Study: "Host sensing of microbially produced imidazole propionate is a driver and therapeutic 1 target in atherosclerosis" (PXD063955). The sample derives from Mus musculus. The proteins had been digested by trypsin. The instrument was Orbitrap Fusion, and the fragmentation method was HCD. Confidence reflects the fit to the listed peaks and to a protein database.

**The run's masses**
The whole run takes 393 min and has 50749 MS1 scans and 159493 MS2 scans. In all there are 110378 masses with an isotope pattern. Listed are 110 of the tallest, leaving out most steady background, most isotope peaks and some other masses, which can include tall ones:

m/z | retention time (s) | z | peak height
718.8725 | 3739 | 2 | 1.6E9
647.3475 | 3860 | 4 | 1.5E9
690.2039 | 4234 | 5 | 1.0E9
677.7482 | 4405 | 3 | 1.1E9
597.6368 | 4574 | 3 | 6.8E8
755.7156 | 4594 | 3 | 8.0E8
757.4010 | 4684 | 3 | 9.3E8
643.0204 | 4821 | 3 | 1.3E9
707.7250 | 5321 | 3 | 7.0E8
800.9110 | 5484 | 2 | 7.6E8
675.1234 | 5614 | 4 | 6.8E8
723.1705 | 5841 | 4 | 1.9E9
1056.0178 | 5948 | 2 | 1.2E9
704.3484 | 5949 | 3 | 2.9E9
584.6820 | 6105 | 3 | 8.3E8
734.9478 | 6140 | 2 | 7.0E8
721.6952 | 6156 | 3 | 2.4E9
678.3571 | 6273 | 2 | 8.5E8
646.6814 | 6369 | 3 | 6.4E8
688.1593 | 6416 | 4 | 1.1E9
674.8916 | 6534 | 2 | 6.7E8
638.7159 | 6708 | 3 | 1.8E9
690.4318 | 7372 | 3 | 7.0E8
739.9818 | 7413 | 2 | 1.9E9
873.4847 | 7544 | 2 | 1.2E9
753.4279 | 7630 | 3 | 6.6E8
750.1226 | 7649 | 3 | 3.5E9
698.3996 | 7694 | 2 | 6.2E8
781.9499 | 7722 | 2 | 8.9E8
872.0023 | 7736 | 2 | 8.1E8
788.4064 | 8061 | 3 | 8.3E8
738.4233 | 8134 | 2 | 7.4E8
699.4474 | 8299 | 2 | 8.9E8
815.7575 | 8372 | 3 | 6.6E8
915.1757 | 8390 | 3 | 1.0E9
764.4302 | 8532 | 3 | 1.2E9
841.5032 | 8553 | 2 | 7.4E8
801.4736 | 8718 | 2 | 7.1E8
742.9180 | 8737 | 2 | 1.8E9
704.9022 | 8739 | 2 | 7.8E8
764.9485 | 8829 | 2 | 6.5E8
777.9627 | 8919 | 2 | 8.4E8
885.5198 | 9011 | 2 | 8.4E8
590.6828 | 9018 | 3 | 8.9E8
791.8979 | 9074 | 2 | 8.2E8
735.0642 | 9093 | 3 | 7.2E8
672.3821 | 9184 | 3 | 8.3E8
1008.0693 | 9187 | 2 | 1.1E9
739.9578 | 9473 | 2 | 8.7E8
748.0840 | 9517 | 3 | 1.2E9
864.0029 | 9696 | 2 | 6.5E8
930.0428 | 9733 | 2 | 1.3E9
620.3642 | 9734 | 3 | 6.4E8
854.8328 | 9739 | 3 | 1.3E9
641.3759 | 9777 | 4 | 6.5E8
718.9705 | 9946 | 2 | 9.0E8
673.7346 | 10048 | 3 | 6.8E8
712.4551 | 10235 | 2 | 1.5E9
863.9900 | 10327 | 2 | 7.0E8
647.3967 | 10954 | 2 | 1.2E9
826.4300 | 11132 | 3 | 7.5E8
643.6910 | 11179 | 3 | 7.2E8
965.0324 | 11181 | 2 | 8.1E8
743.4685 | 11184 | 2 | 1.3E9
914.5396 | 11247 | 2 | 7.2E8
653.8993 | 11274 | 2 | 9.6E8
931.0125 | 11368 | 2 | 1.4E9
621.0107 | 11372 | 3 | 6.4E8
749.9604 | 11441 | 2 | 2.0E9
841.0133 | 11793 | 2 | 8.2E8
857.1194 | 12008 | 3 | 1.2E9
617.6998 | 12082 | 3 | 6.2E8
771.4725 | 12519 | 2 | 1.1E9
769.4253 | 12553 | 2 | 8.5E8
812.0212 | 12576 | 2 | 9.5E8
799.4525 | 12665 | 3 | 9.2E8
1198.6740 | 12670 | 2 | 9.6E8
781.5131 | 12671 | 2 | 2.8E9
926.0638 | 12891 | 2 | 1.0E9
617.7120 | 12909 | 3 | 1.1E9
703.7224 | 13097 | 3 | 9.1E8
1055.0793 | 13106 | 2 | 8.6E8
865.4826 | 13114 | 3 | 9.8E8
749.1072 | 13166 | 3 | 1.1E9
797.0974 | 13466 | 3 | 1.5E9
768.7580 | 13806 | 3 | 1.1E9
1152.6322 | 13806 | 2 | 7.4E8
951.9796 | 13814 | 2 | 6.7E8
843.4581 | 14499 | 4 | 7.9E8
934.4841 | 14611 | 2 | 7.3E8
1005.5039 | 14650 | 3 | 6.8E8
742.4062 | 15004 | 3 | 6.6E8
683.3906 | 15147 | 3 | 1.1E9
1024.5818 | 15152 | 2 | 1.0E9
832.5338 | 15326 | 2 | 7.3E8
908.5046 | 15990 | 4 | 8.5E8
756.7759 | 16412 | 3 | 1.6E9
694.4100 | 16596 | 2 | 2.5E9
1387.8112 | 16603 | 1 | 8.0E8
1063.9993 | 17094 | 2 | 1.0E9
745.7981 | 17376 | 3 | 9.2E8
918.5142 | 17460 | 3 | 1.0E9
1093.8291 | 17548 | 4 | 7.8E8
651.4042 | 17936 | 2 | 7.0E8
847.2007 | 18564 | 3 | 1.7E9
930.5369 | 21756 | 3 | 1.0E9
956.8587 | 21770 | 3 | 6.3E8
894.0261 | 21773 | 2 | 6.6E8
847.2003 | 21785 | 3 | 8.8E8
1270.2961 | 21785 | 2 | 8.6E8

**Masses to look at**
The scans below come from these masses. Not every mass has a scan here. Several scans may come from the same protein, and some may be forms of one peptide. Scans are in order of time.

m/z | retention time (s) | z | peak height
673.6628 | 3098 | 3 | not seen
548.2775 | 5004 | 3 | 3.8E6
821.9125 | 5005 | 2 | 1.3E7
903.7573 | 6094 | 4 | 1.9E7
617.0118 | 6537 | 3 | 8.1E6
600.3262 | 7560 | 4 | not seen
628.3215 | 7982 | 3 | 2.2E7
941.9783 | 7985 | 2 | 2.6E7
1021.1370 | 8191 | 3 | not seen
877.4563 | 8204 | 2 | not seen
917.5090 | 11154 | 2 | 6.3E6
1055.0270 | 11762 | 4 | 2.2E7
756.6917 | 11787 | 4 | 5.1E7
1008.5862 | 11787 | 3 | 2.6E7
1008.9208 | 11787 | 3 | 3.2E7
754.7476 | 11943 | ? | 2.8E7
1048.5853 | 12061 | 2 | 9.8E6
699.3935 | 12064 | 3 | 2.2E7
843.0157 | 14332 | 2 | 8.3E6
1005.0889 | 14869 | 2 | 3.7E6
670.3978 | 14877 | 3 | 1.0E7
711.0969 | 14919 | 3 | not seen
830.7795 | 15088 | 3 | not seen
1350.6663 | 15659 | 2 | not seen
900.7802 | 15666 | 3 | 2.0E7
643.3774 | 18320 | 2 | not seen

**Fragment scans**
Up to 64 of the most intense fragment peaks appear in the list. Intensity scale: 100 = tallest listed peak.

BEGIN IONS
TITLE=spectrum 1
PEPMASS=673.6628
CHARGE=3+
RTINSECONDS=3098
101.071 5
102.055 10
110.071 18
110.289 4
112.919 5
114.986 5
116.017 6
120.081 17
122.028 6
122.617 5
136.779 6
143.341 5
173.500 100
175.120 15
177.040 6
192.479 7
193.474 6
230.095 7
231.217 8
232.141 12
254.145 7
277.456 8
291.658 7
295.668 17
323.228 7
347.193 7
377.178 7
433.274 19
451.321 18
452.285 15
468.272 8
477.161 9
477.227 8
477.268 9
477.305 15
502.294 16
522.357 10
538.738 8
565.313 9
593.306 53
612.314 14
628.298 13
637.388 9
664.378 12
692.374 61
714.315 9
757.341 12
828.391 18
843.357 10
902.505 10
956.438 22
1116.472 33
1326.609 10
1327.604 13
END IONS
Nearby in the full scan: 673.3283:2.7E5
Possible sequences:
* [TMTpro]-GAC[Carbamidomethyl]VPLC[Carbamidomethyl]AQEC[Carbamidomethyl]VHGR at M+1 (confidence 0.99)
Fragment matches:
| m/z | ion |
|---|---|
| 175.12 | y1 |
| 232.14 | y2 |
| 468.27 | y4 |
| 628.30 | y5 |
| 757.34 | y6 |
| 956.44 | y8 |
| 1116.47 | y9 |
| 1326.61 | y11 |
| 433.27 | b2 |
| 593.31 | b3 |
| 692.37 | b4 |
| 902.51 | b6 |
| 565.31 | a3 |
| 664.38 | a4 |
| 101.07 | imm Q |
| 102.06 | imm E |
| 110.07 | imm H |
| 1327.60 | y11 13C |

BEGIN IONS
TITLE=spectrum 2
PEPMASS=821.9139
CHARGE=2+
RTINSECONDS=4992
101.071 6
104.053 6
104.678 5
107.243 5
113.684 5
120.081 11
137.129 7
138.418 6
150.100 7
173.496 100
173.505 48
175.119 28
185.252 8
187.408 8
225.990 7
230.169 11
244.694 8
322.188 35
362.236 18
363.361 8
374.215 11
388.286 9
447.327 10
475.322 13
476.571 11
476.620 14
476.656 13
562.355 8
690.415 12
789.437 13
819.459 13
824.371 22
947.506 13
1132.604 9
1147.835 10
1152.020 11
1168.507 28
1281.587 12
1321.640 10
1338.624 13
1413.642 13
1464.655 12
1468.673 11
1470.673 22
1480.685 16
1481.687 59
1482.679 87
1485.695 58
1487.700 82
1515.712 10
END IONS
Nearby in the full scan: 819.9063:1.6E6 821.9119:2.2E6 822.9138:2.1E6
Possible sequences:
* [TMTpro]-GISQEQMNEFR (confidence 0.99)
Fragment matches:
| m/z | ion |
|---|---|
| 175.12 | y1 |
| 322.19 | y2 |
| 824.37 | y6 |
| 1168.51 | y9 |
| 1281.59 | y10 |
| 362.24 | b1 |
| 475.32 | b2 |
| 562.36 | b3 |
| 690.42 | b4 |
| 819.46 | b5 |
| 947.51 | b6 |
| 1321.64 | b9 |
| 447.33 | a2 |
| 101.07 | imm Q |
| 104.05 | imm M |
| 120.08 | imm F |

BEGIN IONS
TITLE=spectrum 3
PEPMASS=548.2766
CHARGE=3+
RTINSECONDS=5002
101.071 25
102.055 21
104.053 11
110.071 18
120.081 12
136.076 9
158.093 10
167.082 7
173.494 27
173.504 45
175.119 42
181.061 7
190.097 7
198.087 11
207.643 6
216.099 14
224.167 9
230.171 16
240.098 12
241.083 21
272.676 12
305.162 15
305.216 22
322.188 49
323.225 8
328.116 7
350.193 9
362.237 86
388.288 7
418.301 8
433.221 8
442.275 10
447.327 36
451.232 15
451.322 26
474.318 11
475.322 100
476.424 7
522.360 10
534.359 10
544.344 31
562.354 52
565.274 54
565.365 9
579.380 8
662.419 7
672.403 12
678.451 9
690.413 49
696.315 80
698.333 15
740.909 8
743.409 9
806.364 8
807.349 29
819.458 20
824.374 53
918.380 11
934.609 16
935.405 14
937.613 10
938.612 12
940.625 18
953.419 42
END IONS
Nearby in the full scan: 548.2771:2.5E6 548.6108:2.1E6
Same neutral mass as scan 2, in a different charge state and at about the same time. The peaks in common include scan 2's b1, b2, b3, b4, b5, y1, y2 and y6.
Possible sequences:
* [TMTpro]-GISQEQMNEFR (confidence 0.99)
Fragment matches:
| m/z | ion |
|---|---|
| 175.12 | y1 |
| 322.19 | y2 |
| 451.23 | y3 |
| 565.27 | y4 |
| 696.32 | y5 |
| 824.37 | y6 |
| 953.42 | y7 |
| 362.24 | b1 |
| 475.32 | b2 |
| 562.35 | b3 |
| 690.41 | b4 |
| 819.46 | b5 |
| 158.09 | y1-NH3 |
| 305.16 | y2-NH3 |
| 433.22 | y3-H2O |
| 806.36 | y6-H2O |
| 807.35 | y6-NH3 |
| 935.41 | y7-H2O |
| 544.34 | b3-H2O |
| 672.40 | b4-H2O |
| 447.33 | a2 |
| 534.36 | a3 |
| 662.42 | a4 |
| 198.09 | internal-SQ-H2O |
| 216.10 | internal-SQ |
| 101.07 | imm Q |
| 102.06 | imm E |
| 104.05 | imm M |
| 120.08 | imm F |
| 305.22 | intact tag |

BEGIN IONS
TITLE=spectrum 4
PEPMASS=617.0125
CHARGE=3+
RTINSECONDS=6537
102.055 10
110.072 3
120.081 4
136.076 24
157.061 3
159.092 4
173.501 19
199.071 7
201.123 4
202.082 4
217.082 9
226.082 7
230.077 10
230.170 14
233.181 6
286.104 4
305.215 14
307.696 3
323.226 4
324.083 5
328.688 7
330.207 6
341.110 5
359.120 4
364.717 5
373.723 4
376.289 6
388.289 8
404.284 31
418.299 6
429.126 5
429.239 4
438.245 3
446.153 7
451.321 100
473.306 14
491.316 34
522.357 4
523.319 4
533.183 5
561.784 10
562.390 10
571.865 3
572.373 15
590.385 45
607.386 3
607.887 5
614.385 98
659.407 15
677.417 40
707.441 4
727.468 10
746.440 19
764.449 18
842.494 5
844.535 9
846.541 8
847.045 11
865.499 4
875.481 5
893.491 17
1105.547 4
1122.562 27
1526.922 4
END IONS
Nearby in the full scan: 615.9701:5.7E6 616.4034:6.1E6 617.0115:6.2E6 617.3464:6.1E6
Possible sequences:
* TSK[TMTpro]AEEDGIYK[TMTpro] (confidence 0.25)
Fragment matches:
| m/z | ion |
|---|---|
| 451.32 | y1 |
| 614.39 | y2 |
| 307.70 | y2^2 |
| 727.47 | y3 |
| 1122.56 | b8 |
| 561.78 | b8^2 |
| 102.06 | imm E |
| 136.08 | imm Y |
| 305.22 | intact tag |

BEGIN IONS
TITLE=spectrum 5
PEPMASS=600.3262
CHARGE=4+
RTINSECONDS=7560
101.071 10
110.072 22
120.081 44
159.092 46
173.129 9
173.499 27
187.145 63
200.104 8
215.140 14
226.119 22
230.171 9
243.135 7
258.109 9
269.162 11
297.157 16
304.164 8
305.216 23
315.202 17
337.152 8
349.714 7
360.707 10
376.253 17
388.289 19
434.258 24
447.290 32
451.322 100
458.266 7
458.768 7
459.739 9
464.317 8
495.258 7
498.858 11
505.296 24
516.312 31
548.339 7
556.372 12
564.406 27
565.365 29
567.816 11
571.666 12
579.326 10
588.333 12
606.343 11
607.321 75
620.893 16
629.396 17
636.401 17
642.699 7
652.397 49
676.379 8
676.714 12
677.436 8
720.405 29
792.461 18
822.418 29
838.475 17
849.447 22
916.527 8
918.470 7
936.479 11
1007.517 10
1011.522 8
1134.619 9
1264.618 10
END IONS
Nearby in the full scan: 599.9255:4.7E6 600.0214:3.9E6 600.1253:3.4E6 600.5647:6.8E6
Possible sequences: no confident match

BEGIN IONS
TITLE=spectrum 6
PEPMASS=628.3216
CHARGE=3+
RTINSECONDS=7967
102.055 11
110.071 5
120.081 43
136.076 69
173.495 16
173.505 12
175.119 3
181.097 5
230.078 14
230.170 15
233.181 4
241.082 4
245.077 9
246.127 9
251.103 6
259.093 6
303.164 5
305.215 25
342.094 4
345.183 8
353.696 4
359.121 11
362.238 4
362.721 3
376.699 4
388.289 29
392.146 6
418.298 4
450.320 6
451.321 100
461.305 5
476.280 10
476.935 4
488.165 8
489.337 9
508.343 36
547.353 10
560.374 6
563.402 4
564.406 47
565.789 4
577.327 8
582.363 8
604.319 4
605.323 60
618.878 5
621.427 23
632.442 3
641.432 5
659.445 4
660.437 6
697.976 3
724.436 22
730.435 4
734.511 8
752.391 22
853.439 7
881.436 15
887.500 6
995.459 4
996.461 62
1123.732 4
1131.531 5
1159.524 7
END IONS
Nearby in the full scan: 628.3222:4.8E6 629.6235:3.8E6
Possible sequences:
* [TMTpro]-GNEFEDYC[Carbamidomethyl]LK[TMTpro] (confidence 0.99)
Fragment matches:
| m/z | ion |
|---|---|
| 451.32 | y1 |
| 564.41 | y2 |
| 724.44 | y3 |
| 362.72 | y3^2 |
| 887.50 | y4 |
| 362.24 | b1 |
| 476.28 | b2 |
| 605.32 | b3 |
| 752.39 | b4 |
| 881.44 | b5 |
| 996.46 | b6 |
| 1159.52 | b7 |
| 577.33 | a3 |
| 853.44 | a5 |
| 1131.53 | a7 |
| 245.08 | internal-ED |
| 392.15 | internal-FED |
| 102.06 | imm E |
| 120.08 | imm F |
| 136.08 | imm Y |
| 305.22 | intact tag |

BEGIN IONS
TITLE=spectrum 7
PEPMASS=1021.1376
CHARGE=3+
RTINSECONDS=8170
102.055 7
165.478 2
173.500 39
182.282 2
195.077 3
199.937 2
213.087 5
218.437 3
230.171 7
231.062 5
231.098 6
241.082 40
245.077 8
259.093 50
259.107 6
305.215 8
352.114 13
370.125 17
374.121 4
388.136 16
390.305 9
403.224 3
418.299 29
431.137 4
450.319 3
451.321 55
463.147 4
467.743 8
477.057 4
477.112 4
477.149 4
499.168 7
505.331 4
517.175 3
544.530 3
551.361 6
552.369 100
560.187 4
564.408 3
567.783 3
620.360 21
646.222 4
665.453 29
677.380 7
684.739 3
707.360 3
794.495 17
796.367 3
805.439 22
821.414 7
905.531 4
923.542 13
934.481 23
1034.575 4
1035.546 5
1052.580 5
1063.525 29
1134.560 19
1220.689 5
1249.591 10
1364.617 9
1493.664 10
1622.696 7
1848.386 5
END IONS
Possible sequences:
* [TMTpro]-ISDGQEEADDEEEEEEEEITK[TMTpro] (confidence 0.99)
Fragment matches:
| m/z | ion |
|---|---|
| 451.32 | y1 |
| 552.37 | y2 |
| 665.45 | y3 |
| 794.50 | y4 |
| 923.54 | y5 |
| 1052.58 | y6 |
| 418.30 | b1 |
| 505.33 | b2 |
| 620.36 | b3 |
| 677.38 | b4 |
| 805.44 | b5 |
| 934.48 | b6 |
| 1063.53 | b7 |
| 1134.56 | b8 |
| 1249.59 | b9 |
| 1364.62 | b10 |
| 1493.66 | b11 |
| 1622.70 | b12 |
| 905.53 | y5-H2O |
| 1034.58 | y6-H2O |
| 1035.55 | y6-NH3 |
| 390.31 | a1 |
| 231.06 | internal-DD |
| 231.10 | internal-EE-CO |
| 241.08 | internal-EE-H2O |
| 245.08 | internal-DE |
| 259.09 | internal-EE |
| 370.13 | internal-EEE-H2O |
| 374.12 | internal-DEE |
| 388.14 | internal-EEE |
| 517.18 | internal-EEEE |
| 102.06 | imm E |
| 305.22 | intact tag |

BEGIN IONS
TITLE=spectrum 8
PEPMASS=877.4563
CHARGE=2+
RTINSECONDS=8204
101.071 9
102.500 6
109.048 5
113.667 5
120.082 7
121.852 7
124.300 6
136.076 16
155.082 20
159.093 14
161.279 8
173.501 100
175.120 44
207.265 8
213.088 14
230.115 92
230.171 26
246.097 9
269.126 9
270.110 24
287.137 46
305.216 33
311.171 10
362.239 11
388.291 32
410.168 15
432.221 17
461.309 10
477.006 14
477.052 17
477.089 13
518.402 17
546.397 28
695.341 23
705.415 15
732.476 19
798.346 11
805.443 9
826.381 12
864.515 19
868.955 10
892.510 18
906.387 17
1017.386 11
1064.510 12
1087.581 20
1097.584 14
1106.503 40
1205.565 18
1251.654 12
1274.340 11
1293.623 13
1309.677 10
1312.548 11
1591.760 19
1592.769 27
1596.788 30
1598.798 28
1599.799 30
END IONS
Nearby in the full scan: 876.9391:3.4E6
Possible sequences:
* [TMTpro]-GVTQYYAYVTER (confidence 0.65)
Fragment matches:
| m/z | ion |
|---|---|
| 175.12 | y1 |
| 1064.51 | y8 |
| 1293.62 | y10 |
| 362.24 | b1 |
| 461.31 | b2 |
| 1087.58 | b7 |
| 287.14 | y2-NH3 |
| 868.96 | p-NH3^2 |
| 101.07 | imm Q |
| 136.08 | imm Y |
| 305.22 | intact tag |

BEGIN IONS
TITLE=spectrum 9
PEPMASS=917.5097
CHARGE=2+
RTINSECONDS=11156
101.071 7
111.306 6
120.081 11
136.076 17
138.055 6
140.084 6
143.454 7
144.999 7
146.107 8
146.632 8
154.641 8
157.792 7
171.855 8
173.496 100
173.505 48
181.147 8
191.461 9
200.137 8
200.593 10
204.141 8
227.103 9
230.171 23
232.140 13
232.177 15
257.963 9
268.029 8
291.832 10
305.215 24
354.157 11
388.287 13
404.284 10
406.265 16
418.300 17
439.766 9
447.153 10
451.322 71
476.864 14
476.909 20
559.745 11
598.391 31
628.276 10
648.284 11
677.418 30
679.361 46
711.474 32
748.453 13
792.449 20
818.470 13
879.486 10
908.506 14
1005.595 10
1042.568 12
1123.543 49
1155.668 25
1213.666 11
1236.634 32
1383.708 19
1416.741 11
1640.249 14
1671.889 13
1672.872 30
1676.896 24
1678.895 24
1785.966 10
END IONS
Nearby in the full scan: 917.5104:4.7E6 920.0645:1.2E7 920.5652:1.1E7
Possible sequences:
* [TMTpro]-TASDLSEDLFK[TMTpro] (confidence 0.99)
Fragment matches:
| m/z | ion |
|---|---|
| 451.32 | y1 |
| 598.39 | y2 |
| 711.47 | y3 |
| 1042.57 | y6 |
| 1155.67 | y7 |
| 406.27 | b1 |
| 679.36 | b4 |
| 792.45 | b5 |
| 879.49 | b6 |
| 1123.54 | b8 |
| 1236.63 | b9 |
| 1383.71 | b10 |
| 908.51 | p-H2O^2 |
| 120.08 | imm F |
| 305.22 | intact tag |

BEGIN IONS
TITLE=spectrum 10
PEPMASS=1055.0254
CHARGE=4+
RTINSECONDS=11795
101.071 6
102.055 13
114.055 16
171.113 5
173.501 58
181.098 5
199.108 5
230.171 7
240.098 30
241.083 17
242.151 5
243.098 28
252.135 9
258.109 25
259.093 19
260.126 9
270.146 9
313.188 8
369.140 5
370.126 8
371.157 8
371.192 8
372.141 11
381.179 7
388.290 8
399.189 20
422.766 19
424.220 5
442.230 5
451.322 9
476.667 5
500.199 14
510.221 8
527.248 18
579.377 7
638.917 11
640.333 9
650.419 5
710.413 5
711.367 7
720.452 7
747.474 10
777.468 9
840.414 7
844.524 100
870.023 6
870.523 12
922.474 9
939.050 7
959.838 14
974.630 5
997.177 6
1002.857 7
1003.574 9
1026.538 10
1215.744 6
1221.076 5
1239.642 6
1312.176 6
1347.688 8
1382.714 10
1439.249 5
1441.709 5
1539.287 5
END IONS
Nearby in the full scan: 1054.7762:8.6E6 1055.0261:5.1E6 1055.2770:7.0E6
Possible sequences: not identified

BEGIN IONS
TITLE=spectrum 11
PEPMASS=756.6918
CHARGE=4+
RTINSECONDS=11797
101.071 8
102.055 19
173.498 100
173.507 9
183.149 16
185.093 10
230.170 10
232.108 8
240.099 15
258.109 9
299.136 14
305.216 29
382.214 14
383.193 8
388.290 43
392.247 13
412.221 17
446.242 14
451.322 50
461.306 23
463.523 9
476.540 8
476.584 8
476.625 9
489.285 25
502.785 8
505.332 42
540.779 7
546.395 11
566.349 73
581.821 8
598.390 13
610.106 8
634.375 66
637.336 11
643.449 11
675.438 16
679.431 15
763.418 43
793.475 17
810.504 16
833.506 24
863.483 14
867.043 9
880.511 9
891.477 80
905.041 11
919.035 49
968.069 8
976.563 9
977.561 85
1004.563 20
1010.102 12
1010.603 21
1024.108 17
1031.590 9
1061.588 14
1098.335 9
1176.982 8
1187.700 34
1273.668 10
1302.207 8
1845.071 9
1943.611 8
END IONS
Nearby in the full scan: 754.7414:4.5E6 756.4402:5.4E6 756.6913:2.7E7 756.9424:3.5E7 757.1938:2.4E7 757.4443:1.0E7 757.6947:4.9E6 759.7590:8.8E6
Possible sequences:
* [TMTpro]-SIEEQLGTEIK[TMTpro]PIPSNIDK[TMTpro] (confidence 0.99)
Fragment matches:
| m/z | ion |
|---|---|
| 451.32 | y1 |
| 566.35 | y2 |
| 679.43 | y3 |
| 793.48 | y4 |
| 880.51 | y5 |
| 977.56 | y6 |
| 489.29 | y6^2 |
| 1187.70 | y8 |
| 810.50 | y9^2 |
| 867.04 | y10^2 |
| 1010.60 | y13^2 |
| 392.25 | b1 |
| 505.33 | b2 |
| 634.38 | b3 |
| 763.42 | b4 |
| 891.48 | b5 |
| 1004.56 | b6 |
| 1061.59 | b7 |
| 919.04 | b11^2 |
| 1024.11 | b13^2 |
| 863.48 | y5-NH3 |
| 1273.67 | b9-H2O |
| 976.56 | a6 |
| 185.09 | internal-PS |
| 240.10 | internal-EQ-H2O |
| 258.11 | internal-EQ |
| 299.14 | internal-PSN |
| 412.22 | internal-IPSN |
| 546.40 | internal-IK[TMTpro] |
| 643.45 | internal-IK[TMTpro]P |
| 675.44 | internal-EIK[TMTpro] |
| 101.07 | imm Q |
| 102.06 | imm E |
| 305.22 | intact tag |

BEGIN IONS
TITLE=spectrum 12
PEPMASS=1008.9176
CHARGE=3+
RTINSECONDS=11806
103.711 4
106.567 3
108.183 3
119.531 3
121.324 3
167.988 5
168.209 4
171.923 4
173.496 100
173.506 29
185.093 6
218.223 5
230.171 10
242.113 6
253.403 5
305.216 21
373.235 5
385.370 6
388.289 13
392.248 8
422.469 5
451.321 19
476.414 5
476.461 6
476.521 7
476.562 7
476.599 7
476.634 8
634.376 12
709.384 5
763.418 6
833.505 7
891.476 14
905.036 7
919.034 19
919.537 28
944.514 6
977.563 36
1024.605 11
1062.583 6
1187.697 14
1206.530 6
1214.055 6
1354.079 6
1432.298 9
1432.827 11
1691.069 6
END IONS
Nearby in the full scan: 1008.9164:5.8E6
Possible sequences:
* [TMTpro]-SIEEQLGTEIK[TMTpro]PIPSNIDK[TMTpro] at M+1 (confidence 0.85)
Fragment matches:
| m/z | ion |
|---|---|
| 451.32 | y1 |
| 977.56 | y6 |
| 1187.70 | y8 |
| 392.25 | b1 |
| 634.38 | b3 |
| 763.42 | b4 |
| 891.48 | b5 |
| 919.03 | b11^2 |
| 305.22 | intact tag |
| 919.54 | b11^2 13C |

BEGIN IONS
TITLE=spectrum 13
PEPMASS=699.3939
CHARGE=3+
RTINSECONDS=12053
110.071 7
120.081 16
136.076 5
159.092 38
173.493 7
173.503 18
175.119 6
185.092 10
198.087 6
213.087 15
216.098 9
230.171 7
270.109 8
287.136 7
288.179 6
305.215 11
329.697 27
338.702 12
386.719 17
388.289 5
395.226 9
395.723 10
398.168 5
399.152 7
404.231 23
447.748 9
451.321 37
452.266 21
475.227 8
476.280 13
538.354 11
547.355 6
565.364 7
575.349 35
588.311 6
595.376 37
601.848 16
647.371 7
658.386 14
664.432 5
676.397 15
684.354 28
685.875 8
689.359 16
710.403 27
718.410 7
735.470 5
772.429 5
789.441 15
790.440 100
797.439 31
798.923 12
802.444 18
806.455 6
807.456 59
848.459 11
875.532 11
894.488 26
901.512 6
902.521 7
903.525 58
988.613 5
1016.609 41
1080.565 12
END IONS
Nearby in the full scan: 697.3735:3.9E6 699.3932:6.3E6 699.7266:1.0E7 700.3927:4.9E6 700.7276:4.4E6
Possible sequences:
* [TMTpro]-GGGVTNLLWSPDGSK[TMTpro] (confidence 0.99)
Fragment matches:
| m/z | ion |
|---|---|
| 451.32 | y1 |
| 538.35 | y2 |
| 595.38 | y3 |
| 710.40 | y4 |
| 807.46 | y5 |
| 404.23 | y5^2 |
| 894.49 | y6 |
| 447.75 | y6^2 |
| 1080.57 | y7 |
| 476.28 | b3 |
| 575.35 | b4 |
| 676.40 | b5 |
| 790.44 | b6 |
| 903.53 | b7 |
| 1016.61 | b8 |
| 789.44 | y5-H2O |
| 395.23 | y5-H2O^2 |
| 802.44 | y12-NH3^2 |
| 658.39 | b5-H2O |
| 772.43 | b6-H2O |
| 547.36 | a4 |
| 875.53 | a7 |
| 988.61 | a8 |
| 185.09 | internal-SP |
| 198.09 | internal-TN-H2O |
| 213.09 | internal-PD |
| 216.10 | internal-TN |
| 270.11 | internal-PDG |
| 159.09 | imm W |
| 305.22 | intact tag |

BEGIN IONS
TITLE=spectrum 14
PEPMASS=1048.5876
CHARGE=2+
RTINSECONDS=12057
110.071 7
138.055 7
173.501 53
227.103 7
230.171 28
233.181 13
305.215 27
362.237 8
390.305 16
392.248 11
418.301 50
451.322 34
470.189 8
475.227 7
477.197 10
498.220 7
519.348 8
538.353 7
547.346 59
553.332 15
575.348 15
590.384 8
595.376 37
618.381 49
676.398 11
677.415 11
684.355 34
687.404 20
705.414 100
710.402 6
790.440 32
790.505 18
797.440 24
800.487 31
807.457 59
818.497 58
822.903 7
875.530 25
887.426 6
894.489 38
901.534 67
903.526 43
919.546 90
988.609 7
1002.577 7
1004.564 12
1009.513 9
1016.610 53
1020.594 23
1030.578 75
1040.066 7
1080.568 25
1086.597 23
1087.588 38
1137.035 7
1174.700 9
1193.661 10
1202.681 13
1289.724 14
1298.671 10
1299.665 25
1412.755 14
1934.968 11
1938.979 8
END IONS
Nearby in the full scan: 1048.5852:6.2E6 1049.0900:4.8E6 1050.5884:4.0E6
Same neutral mass as scan 13, at another charge and at about the same time. Shared peaks include scan 13's b8, y1, y2, y3, y4, y5, y6 and y7.
Possible sequences:
* [TMTpro]-GGGVTNLLWSPDGSK[TMTpro] (confidence 0.99)
Fragment matches:
| m/z | ion |
|---|---|
| 451.32 | y1 |
| 538.35 | y2 |
| 595.38 | y3 |
| 710.40 | y4 |
| 807.46 | y5 |
| 894.49 | y6 |
| 1080.57 | y7 |
| 1193.66 | y8 |
| 362.24 | b1 |
| 575.35 | b4 |
| 676.40 | b5 |
| 790.44 | b6 |
| 903.53 | b7 |
| 1016.61 | b8 |
| 1202.68 | b9 |
| 1289.72 | b10 |
| 875.53 | a7 |
| 988.61 | a8 |
| 1174.70 | a9 |
| 305.22 | intact tag |

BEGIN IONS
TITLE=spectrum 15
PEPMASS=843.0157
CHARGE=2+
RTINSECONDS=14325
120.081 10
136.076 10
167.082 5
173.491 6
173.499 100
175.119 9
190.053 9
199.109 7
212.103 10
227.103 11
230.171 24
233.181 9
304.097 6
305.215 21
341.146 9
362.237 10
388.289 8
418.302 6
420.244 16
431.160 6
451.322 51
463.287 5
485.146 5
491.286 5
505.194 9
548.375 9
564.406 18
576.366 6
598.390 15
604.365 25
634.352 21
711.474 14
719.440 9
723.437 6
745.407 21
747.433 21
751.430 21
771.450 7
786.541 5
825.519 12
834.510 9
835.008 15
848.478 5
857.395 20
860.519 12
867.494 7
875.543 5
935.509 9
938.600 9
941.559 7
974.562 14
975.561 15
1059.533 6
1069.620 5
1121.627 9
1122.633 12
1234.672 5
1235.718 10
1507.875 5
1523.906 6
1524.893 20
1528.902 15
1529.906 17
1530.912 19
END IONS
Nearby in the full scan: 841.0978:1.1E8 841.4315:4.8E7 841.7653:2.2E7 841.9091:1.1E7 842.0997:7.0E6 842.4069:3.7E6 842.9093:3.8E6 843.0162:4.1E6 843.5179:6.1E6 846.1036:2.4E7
Possible sequences:
* [TMTpro]-LQ[Deamidated]EALNLFK[TMTpro] (confidence 0.85)
Fragment matches:
| m/z | ion |
|---|---|
| 451.32 | y1 |
| 598.39 | y2 |
| 711.47 | y3 |
| 825.52 | y4 |
| 938.60 | y5 |
| 418.30 | b1 |
| 747.43 | b4 |
| 860.52 | b5 |
| 974.56 | b6 |
| 1069.62 | b7-H2O |
| 834.51 | p-NH3^2 |
| 120.08 | imm F |
| 305.22 | intact tag |
| 835.01 | p-NH3^2 13C |
| 975.56 | b6 13C |

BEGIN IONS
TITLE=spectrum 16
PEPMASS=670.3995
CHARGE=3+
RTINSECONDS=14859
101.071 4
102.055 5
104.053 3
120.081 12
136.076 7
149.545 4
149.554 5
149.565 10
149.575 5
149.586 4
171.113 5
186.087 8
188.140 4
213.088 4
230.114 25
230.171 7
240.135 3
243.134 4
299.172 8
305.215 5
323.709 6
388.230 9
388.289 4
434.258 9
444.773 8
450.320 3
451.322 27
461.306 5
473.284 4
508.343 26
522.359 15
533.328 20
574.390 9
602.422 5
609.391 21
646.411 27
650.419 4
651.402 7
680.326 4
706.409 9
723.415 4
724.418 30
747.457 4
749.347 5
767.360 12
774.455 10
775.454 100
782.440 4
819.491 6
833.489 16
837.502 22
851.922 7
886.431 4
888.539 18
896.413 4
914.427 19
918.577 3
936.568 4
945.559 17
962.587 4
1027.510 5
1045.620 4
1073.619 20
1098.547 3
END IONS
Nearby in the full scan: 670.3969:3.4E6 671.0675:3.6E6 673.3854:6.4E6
Possible sequences:
* [TMTpro]-EVLELGQVLDTGK[TMTpro] (confidence 0.99)
Fragment matches:
| m/z | ion |
|---|---|
| 451.32 | y1 |
| 508.34 | y2 |
| 609.39 | y3 |
| 724.42 | y4 |
| 837.50 | y5 |
| 936.57 | y6 |
| 434.26 | b1 |
| 533.33 | b2 |
| 646.41 | b3 |
| 775.45 | b4 |
| 888.54 | b5 |
| 945.56 | b6 |
| 1073.62 | b7 |
| 706.41 | y4-H2O |
| 819.49 | y5-H2O |
| 747.46 | a4 |
| 1045.62 | a7 |
| 171.11 | internal-LG |
| 186.09 | internal-GQ |
| 243.13 | internal-LE |
| 299.17 | internal-LGQ |
| 101.07 | imm Q |
| 102.06 | imm E |
| 305.22 | intact tag |
Another precursor seems to contribute: [TMTpro]-EMDSFLAQMEAK[TMTpro] [z=3] - y2 522.36, y3 651.40, b3 680.33, b4 767.36, y4 782.44, b5 914.43, b6 1027.51, b7 1098.55

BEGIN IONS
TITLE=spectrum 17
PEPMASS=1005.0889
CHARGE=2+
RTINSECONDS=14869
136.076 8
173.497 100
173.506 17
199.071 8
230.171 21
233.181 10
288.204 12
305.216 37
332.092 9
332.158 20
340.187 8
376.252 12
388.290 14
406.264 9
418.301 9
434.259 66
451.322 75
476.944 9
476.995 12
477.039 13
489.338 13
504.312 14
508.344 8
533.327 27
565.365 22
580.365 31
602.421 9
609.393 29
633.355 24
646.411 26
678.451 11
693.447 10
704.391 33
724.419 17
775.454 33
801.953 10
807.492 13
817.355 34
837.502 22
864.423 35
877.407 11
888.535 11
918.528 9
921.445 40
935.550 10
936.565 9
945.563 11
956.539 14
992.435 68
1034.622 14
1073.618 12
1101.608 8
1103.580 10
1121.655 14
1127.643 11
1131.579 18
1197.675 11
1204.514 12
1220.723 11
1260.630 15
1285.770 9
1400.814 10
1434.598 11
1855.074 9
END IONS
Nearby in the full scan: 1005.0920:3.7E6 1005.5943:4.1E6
The same neutral mass as scan 16, in a different charge state and at about the same time. Shared peaks include that scan's b6, b7, y1, y2, y3, y4, y5 and y6.
Possible sequences:
* [TMTpro]-EVLELGQVLDTGK[TMTpro] (confidence 0.99)
Fragment matches:
| m/z | ion |
|---|---|
| 451.32 | y1 |
| 508.34 | y2 |
| 609.39 | y3 |
| 724.42 | y4 |
| 837.50 | y5 |
| 936.57 | y6 |
| 1121.66 | y8 |
| 434.26 | b1 |
| 533.33 | b2 |
| 646.41 | b3 |
| 775.45 | b4 |
| 888.54 | b5 |
| 945.56 | b6 |
| 1073.62 | b7 |
| 1285.77 | b9 |
| 1400.81 | b10 |
| 406.26 | a1 |
| 305.22 | intact tag |
Another precursor seems to contribute: [TMTpro]-AQEAC[Carbamidomethyl]GPLEM[Oxidation]DSALSVVQNLEK[TMTpro] [z=3] - b2 504.31, y2 580.37, b3 633.36, y3 693.45, b4 704.39, y4 807.49, b5 864.42, b6 921.45, y5 935.55, y6 1034.62, b8 1131.58, y8 1220.72, b9 1260.63

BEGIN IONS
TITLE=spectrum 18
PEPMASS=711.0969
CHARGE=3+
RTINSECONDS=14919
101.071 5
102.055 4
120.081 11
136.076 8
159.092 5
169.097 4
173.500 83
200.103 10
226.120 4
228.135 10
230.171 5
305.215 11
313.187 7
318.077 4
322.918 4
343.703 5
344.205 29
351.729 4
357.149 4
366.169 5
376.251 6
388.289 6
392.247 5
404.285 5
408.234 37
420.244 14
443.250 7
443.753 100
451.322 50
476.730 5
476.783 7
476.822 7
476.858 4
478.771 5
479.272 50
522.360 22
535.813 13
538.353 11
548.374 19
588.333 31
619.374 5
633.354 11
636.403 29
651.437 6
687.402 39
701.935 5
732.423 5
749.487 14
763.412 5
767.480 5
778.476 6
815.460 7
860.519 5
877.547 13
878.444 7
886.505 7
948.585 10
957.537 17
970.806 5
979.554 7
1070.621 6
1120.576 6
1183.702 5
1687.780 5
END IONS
Possible sequences:
* [TMTpro]-DPAVQAAILAQLNAK[TMTpro] (confidence 0.99)
Fragment matches:
| m/z | ion |
|---|---|
| 451.32 | y1 |
| 522.36 | y2 |
| 636.40 | y3 |
| 749.49 | y4 |
| 877.55 | y5 |
| 948.59 | y6 |
| 420.24 | b1 |
| 588.33 | b3 |
| 687.40 | b4 |
| 815.46 | b5 |
| 886.51 | b6 |
| 957.54 | b7 |
| 1070.62 | b8 |
| 1183.70 | b9 |
| 619.37 | y3-NH3 |
| 860.52 | y5-NH3 |
| 392.25 | a1 |
| 313.19 | internal-LAQ |
| 101.07 | imm Q |
| 305.22 | intact tag |

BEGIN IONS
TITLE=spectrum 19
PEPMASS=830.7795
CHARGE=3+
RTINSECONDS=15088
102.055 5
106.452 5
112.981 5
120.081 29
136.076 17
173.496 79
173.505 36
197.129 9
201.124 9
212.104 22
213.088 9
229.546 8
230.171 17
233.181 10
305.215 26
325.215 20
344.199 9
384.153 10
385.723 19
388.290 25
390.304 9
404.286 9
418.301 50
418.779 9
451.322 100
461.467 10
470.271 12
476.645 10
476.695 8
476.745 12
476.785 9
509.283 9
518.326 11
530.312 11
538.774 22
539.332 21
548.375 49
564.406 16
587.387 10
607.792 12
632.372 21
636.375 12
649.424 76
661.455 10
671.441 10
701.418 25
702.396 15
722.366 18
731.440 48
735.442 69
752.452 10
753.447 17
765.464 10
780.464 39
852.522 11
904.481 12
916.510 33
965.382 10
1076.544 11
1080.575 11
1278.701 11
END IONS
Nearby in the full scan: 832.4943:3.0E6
Possible sequences:
* [TMTpro]-LPDASQC[Carbamidomethyl]SSFLTVMPTK[TMTpro] (confidence 0.90)
Fragment matches:
| m/z | ion |
|---|---|
| 451.32 | y1 |
| 649.42 | y3 |
| 325.22 | y3^2 |
| 780.46 | y4 |
| 418.30 | b1 |
| 701.42 | b4 |
| 916.51 | b6 |
| 1076.54 | b7 |
| 390.30 | a1 |
| 120.08 | imm F |
| 305.22 | intact tag |

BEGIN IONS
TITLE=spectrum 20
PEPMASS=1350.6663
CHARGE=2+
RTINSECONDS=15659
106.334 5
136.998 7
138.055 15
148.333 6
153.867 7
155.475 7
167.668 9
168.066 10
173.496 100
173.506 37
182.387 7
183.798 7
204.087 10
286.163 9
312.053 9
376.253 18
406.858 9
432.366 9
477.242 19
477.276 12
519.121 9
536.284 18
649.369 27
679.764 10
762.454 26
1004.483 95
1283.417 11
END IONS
Possible sequences:
* [TMTpro]-AC[Carbamidomethyl]LISLGYDIGNDPQGEAEFAR (confidence 0.60)
Fragment matches:
| m/z | ion |
|---|---|
| 1004.48 | y9 |
| 376.25 | b1 |
| 536.28 | b2 |
| 649.37 | b3 |
| 762.45 | b4 |

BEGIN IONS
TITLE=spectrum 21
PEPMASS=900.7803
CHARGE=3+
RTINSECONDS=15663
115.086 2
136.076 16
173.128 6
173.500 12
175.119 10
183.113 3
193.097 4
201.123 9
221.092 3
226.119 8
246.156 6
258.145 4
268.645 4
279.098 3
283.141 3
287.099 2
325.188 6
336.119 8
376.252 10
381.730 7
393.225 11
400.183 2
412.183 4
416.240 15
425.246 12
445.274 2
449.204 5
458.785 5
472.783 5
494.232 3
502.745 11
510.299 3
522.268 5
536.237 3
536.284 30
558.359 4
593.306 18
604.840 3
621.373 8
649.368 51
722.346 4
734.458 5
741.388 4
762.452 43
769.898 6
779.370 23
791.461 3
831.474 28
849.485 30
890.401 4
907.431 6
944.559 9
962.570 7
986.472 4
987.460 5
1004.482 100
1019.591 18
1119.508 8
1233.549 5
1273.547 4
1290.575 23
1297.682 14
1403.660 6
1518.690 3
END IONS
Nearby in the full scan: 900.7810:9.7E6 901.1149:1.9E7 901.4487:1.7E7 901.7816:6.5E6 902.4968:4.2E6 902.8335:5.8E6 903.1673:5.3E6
Possible sequences:
* [TMTpro]-AC[Carbamidomethyl]LISLGYDIGNDPQGEAEFAR (confidence 0.99)
Fragment matches:
| m/z | ion |
|---|---|
| 175.12 | y1 |
| 246.16 | y2 |
| 393.23 | y3 |
| 522.27 | y4 |
| 593.31 | y5 |
| 722.35 | y6 |
| 779.37 | y7 |
| 907.43 | y8 |
| 1004.48 | y9 |
| 502.75 | y9^2 |
| 1119.51 | y10 |
| 1233.55 | y11 |
| 1290.58 | y12 |
| 1403.66 | y13 |
| 1518.69 | y14 |
| 376.25 | b1 |
| 536.28 | b2 |
| 649.37 | b3 |
| 762.45 | b4 |
| 849.49 | b5 |
| 962.57 | b6 |
| 1019.59 | b7 |
| 1297.68 | b9 |
| 890.40 | y8-NH3 |
| 986.47 | y9-H2O |
| 987.46 | y9-NH3 |
| 494.23 | y9-NH3^2 |
| 1273.55 | y12-NH3 |
| 831.47 | b5-H2O |
| 944.56 | b6-H2O |
| 621.37 | a3 |
| 734.46 | a4 |
| 173.13 | internal-IS-CO |
| 183.11 | internal-IS-H2O |
| 193.10 | internal-GY-CO |
| 201.12 | internal-IS |
| 221.09 | internal-GY |
| 226.12 | internal-PQ |
| 258.15 | internal-SLG |
| 279.10 | internal-YD |
| 283.14 | internal-PQG |
| 287.10 | internal-GND |
| 336.12 | internal-GYD |
| 400.18 | internal-DIGN |
| 412.18 | internal-PQGE |
| 449.20 | internal-LGYD |
| 136.08 | imm Y |

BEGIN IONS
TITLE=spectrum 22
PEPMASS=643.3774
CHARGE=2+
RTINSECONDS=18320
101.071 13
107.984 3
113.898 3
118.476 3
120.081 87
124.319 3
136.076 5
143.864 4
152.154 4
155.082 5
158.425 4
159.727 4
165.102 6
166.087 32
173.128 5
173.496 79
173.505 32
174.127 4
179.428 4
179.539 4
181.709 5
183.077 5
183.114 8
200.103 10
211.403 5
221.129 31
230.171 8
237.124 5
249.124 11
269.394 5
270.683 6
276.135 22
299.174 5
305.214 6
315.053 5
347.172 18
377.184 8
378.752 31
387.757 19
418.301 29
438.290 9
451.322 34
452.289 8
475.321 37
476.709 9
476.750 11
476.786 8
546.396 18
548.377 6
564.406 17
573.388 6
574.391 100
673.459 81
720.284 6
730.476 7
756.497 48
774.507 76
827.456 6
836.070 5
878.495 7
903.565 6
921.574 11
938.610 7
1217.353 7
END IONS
Possible sequences:
* [TMTpro]-LGVVTFQAF (confidence 0.99)
Fragment matches:
| m/z | ion |
|---|---|
| 166.09 | y1 |
| 237.12 | y2 |
| 418.30 | b1 |
| 475.32 | b2 |
| 574.39 | b3 |
| 673.46 | b4 |
| 774.51 | b5 |
| 921.57 | b6 |
| 347.17 | y3-H2O |
| 756.50 | b5-H2O |
| 903.57 | b6-H2O |
| 546.40 | a3 |
| 200.10 | internal-QA |
| 221.13 | internal-TF-CO |
| 249.12 | internal-TF |
| 276.14 | internal-FQ |
| 377.18 | internal-TFQ |
| 101.07 | imm Q |
| 120.08 | imm F |
| 305.21 | intact tag |

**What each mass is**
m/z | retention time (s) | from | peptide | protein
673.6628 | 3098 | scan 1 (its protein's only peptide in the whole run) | [TMTpro]-GAC[Carbamidomethyl]VPLC[Carbamidomethyl]AQEC[Carbamidomethyl]VHGR at M+1 | Pear1 (rests on one peptide)
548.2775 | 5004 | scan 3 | [TMTpro]-GISQEQMNEFR | Actn1
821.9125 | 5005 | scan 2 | [TMTpro]-GISQEQMNEFR | Actn1
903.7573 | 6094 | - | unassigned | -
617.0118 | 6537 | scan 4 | TSK[TMTpro]AEEDGIYK[TMTpro] (only a guess) | Zfp292, if the peptide is right
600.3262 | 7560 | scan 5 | unassigned | -
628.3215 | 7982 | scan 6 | [TMTpro]-GNEFEDYC[Carbamidomethyl]LK[TMTpro] | Ddx6
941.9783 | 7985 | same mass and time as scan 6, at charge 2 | [TMTpro]-GNEFEDYC[Carbamidomethyl]LK[TMTpro] | Ddx6
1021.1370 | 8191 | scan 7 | [TMTpro]-ISDGQEEADDEEEEEEEEITK[TMTpro] | Cnpy4
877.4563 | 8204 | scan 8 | [TMTpro]-GVTQYYAYVTER (uncertain) | Ddx6, if the peptide is right
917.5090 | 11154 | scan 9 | [TMTpro]-TASDLSEDLFK[TMTpro] | Rtf1
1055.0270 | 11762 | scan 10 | unassigned | -
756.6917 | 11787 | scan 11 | [TMTpro]-SIEEQLGTEIK[TMTpro]PIPSNIDK[TMTpro] | Ddx6
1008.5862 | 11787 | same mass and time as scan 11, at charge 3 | [TMTpro]-SIEEQLGTEIK[TMTpro]PIPSNIDK[TMTpro] | Ddx6
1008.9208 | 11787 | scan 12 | [TMTpro]-SIEEQLGTEIK[TMTpro]PIPSNIDK[TMTpro] at M+1 | Ddx6
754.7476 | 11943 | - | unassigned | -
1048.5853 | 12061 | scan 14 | [TMTpro]-GGGVTNLLWSPDGSK[TMTpro] | Aaas
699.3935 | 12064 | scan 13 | [TMTpro]-GGGVTNLLWSPDGSK[TMTpro] | Aaas
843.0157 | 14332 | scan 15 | [TMTpro]-LQ[Deamidated]EALNLFK[TMTpro] | Gnas
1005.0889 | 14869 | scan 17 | [TMTpro]-EVLELGQVLDTGK[TMTpro] | Cnpy4
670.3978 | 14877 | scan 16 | [TMTpro]-EVLELGQVLDTGK[TMTpro] | Cnpy4
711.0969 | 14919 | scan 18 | [TMTpro]-DPAVQAAILAQLNAK[TMTpro] | Rtf1
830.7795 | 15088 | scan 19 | [TMTpro]-LPDASQC[Carbamidomethyl]SSFLTVMPTK[TMTpro] | Zfp292
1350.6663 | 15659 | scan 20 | [TMTpro]-AC[Carbamidomethyl]LISLGYDIGNDPQGEAEFAR (uncertain) | Actn1, if the peptide is right
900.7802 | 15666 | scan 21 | [TMTpro]-AC[Carbamidomethyl]LISLGYDIGNDPQGEAEFAR | Actn1
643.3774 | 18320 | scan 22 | [TMTpro]-LGVVTFQAF | Actn1

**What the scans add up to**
- Scans 2, 3, 21 and 22: 3 peptides of Alpha-actinin-1 (Actn1, Q7TPR4). These scans cover residues 742-752, 773-794 and 804-812 of its 892 residues. Scan 20 may belong here too.
- Scans 6, 11 and 12: 2 peptides of Probable ATP-dependent RNA helicase DDX6 (Ddx6, P54823). These scans cover residues 95-104 and 448-466 of its 483 residues. Scan 8 may belong here too.
- Scans 7, 16 and 17: 2 peptides of Protein canopy homolog 4 (Cnpy4, Q8BQ47). These scans cover residues 66-78 and 213-233 of its 245 residues.
- Scans 9 and 18: 2 peptides of RNA polymerase-associated protein RTF1 homolog (Rtf1, A2AQ19). These scans cover residues 614-628 and 655-665 of its 715 residues.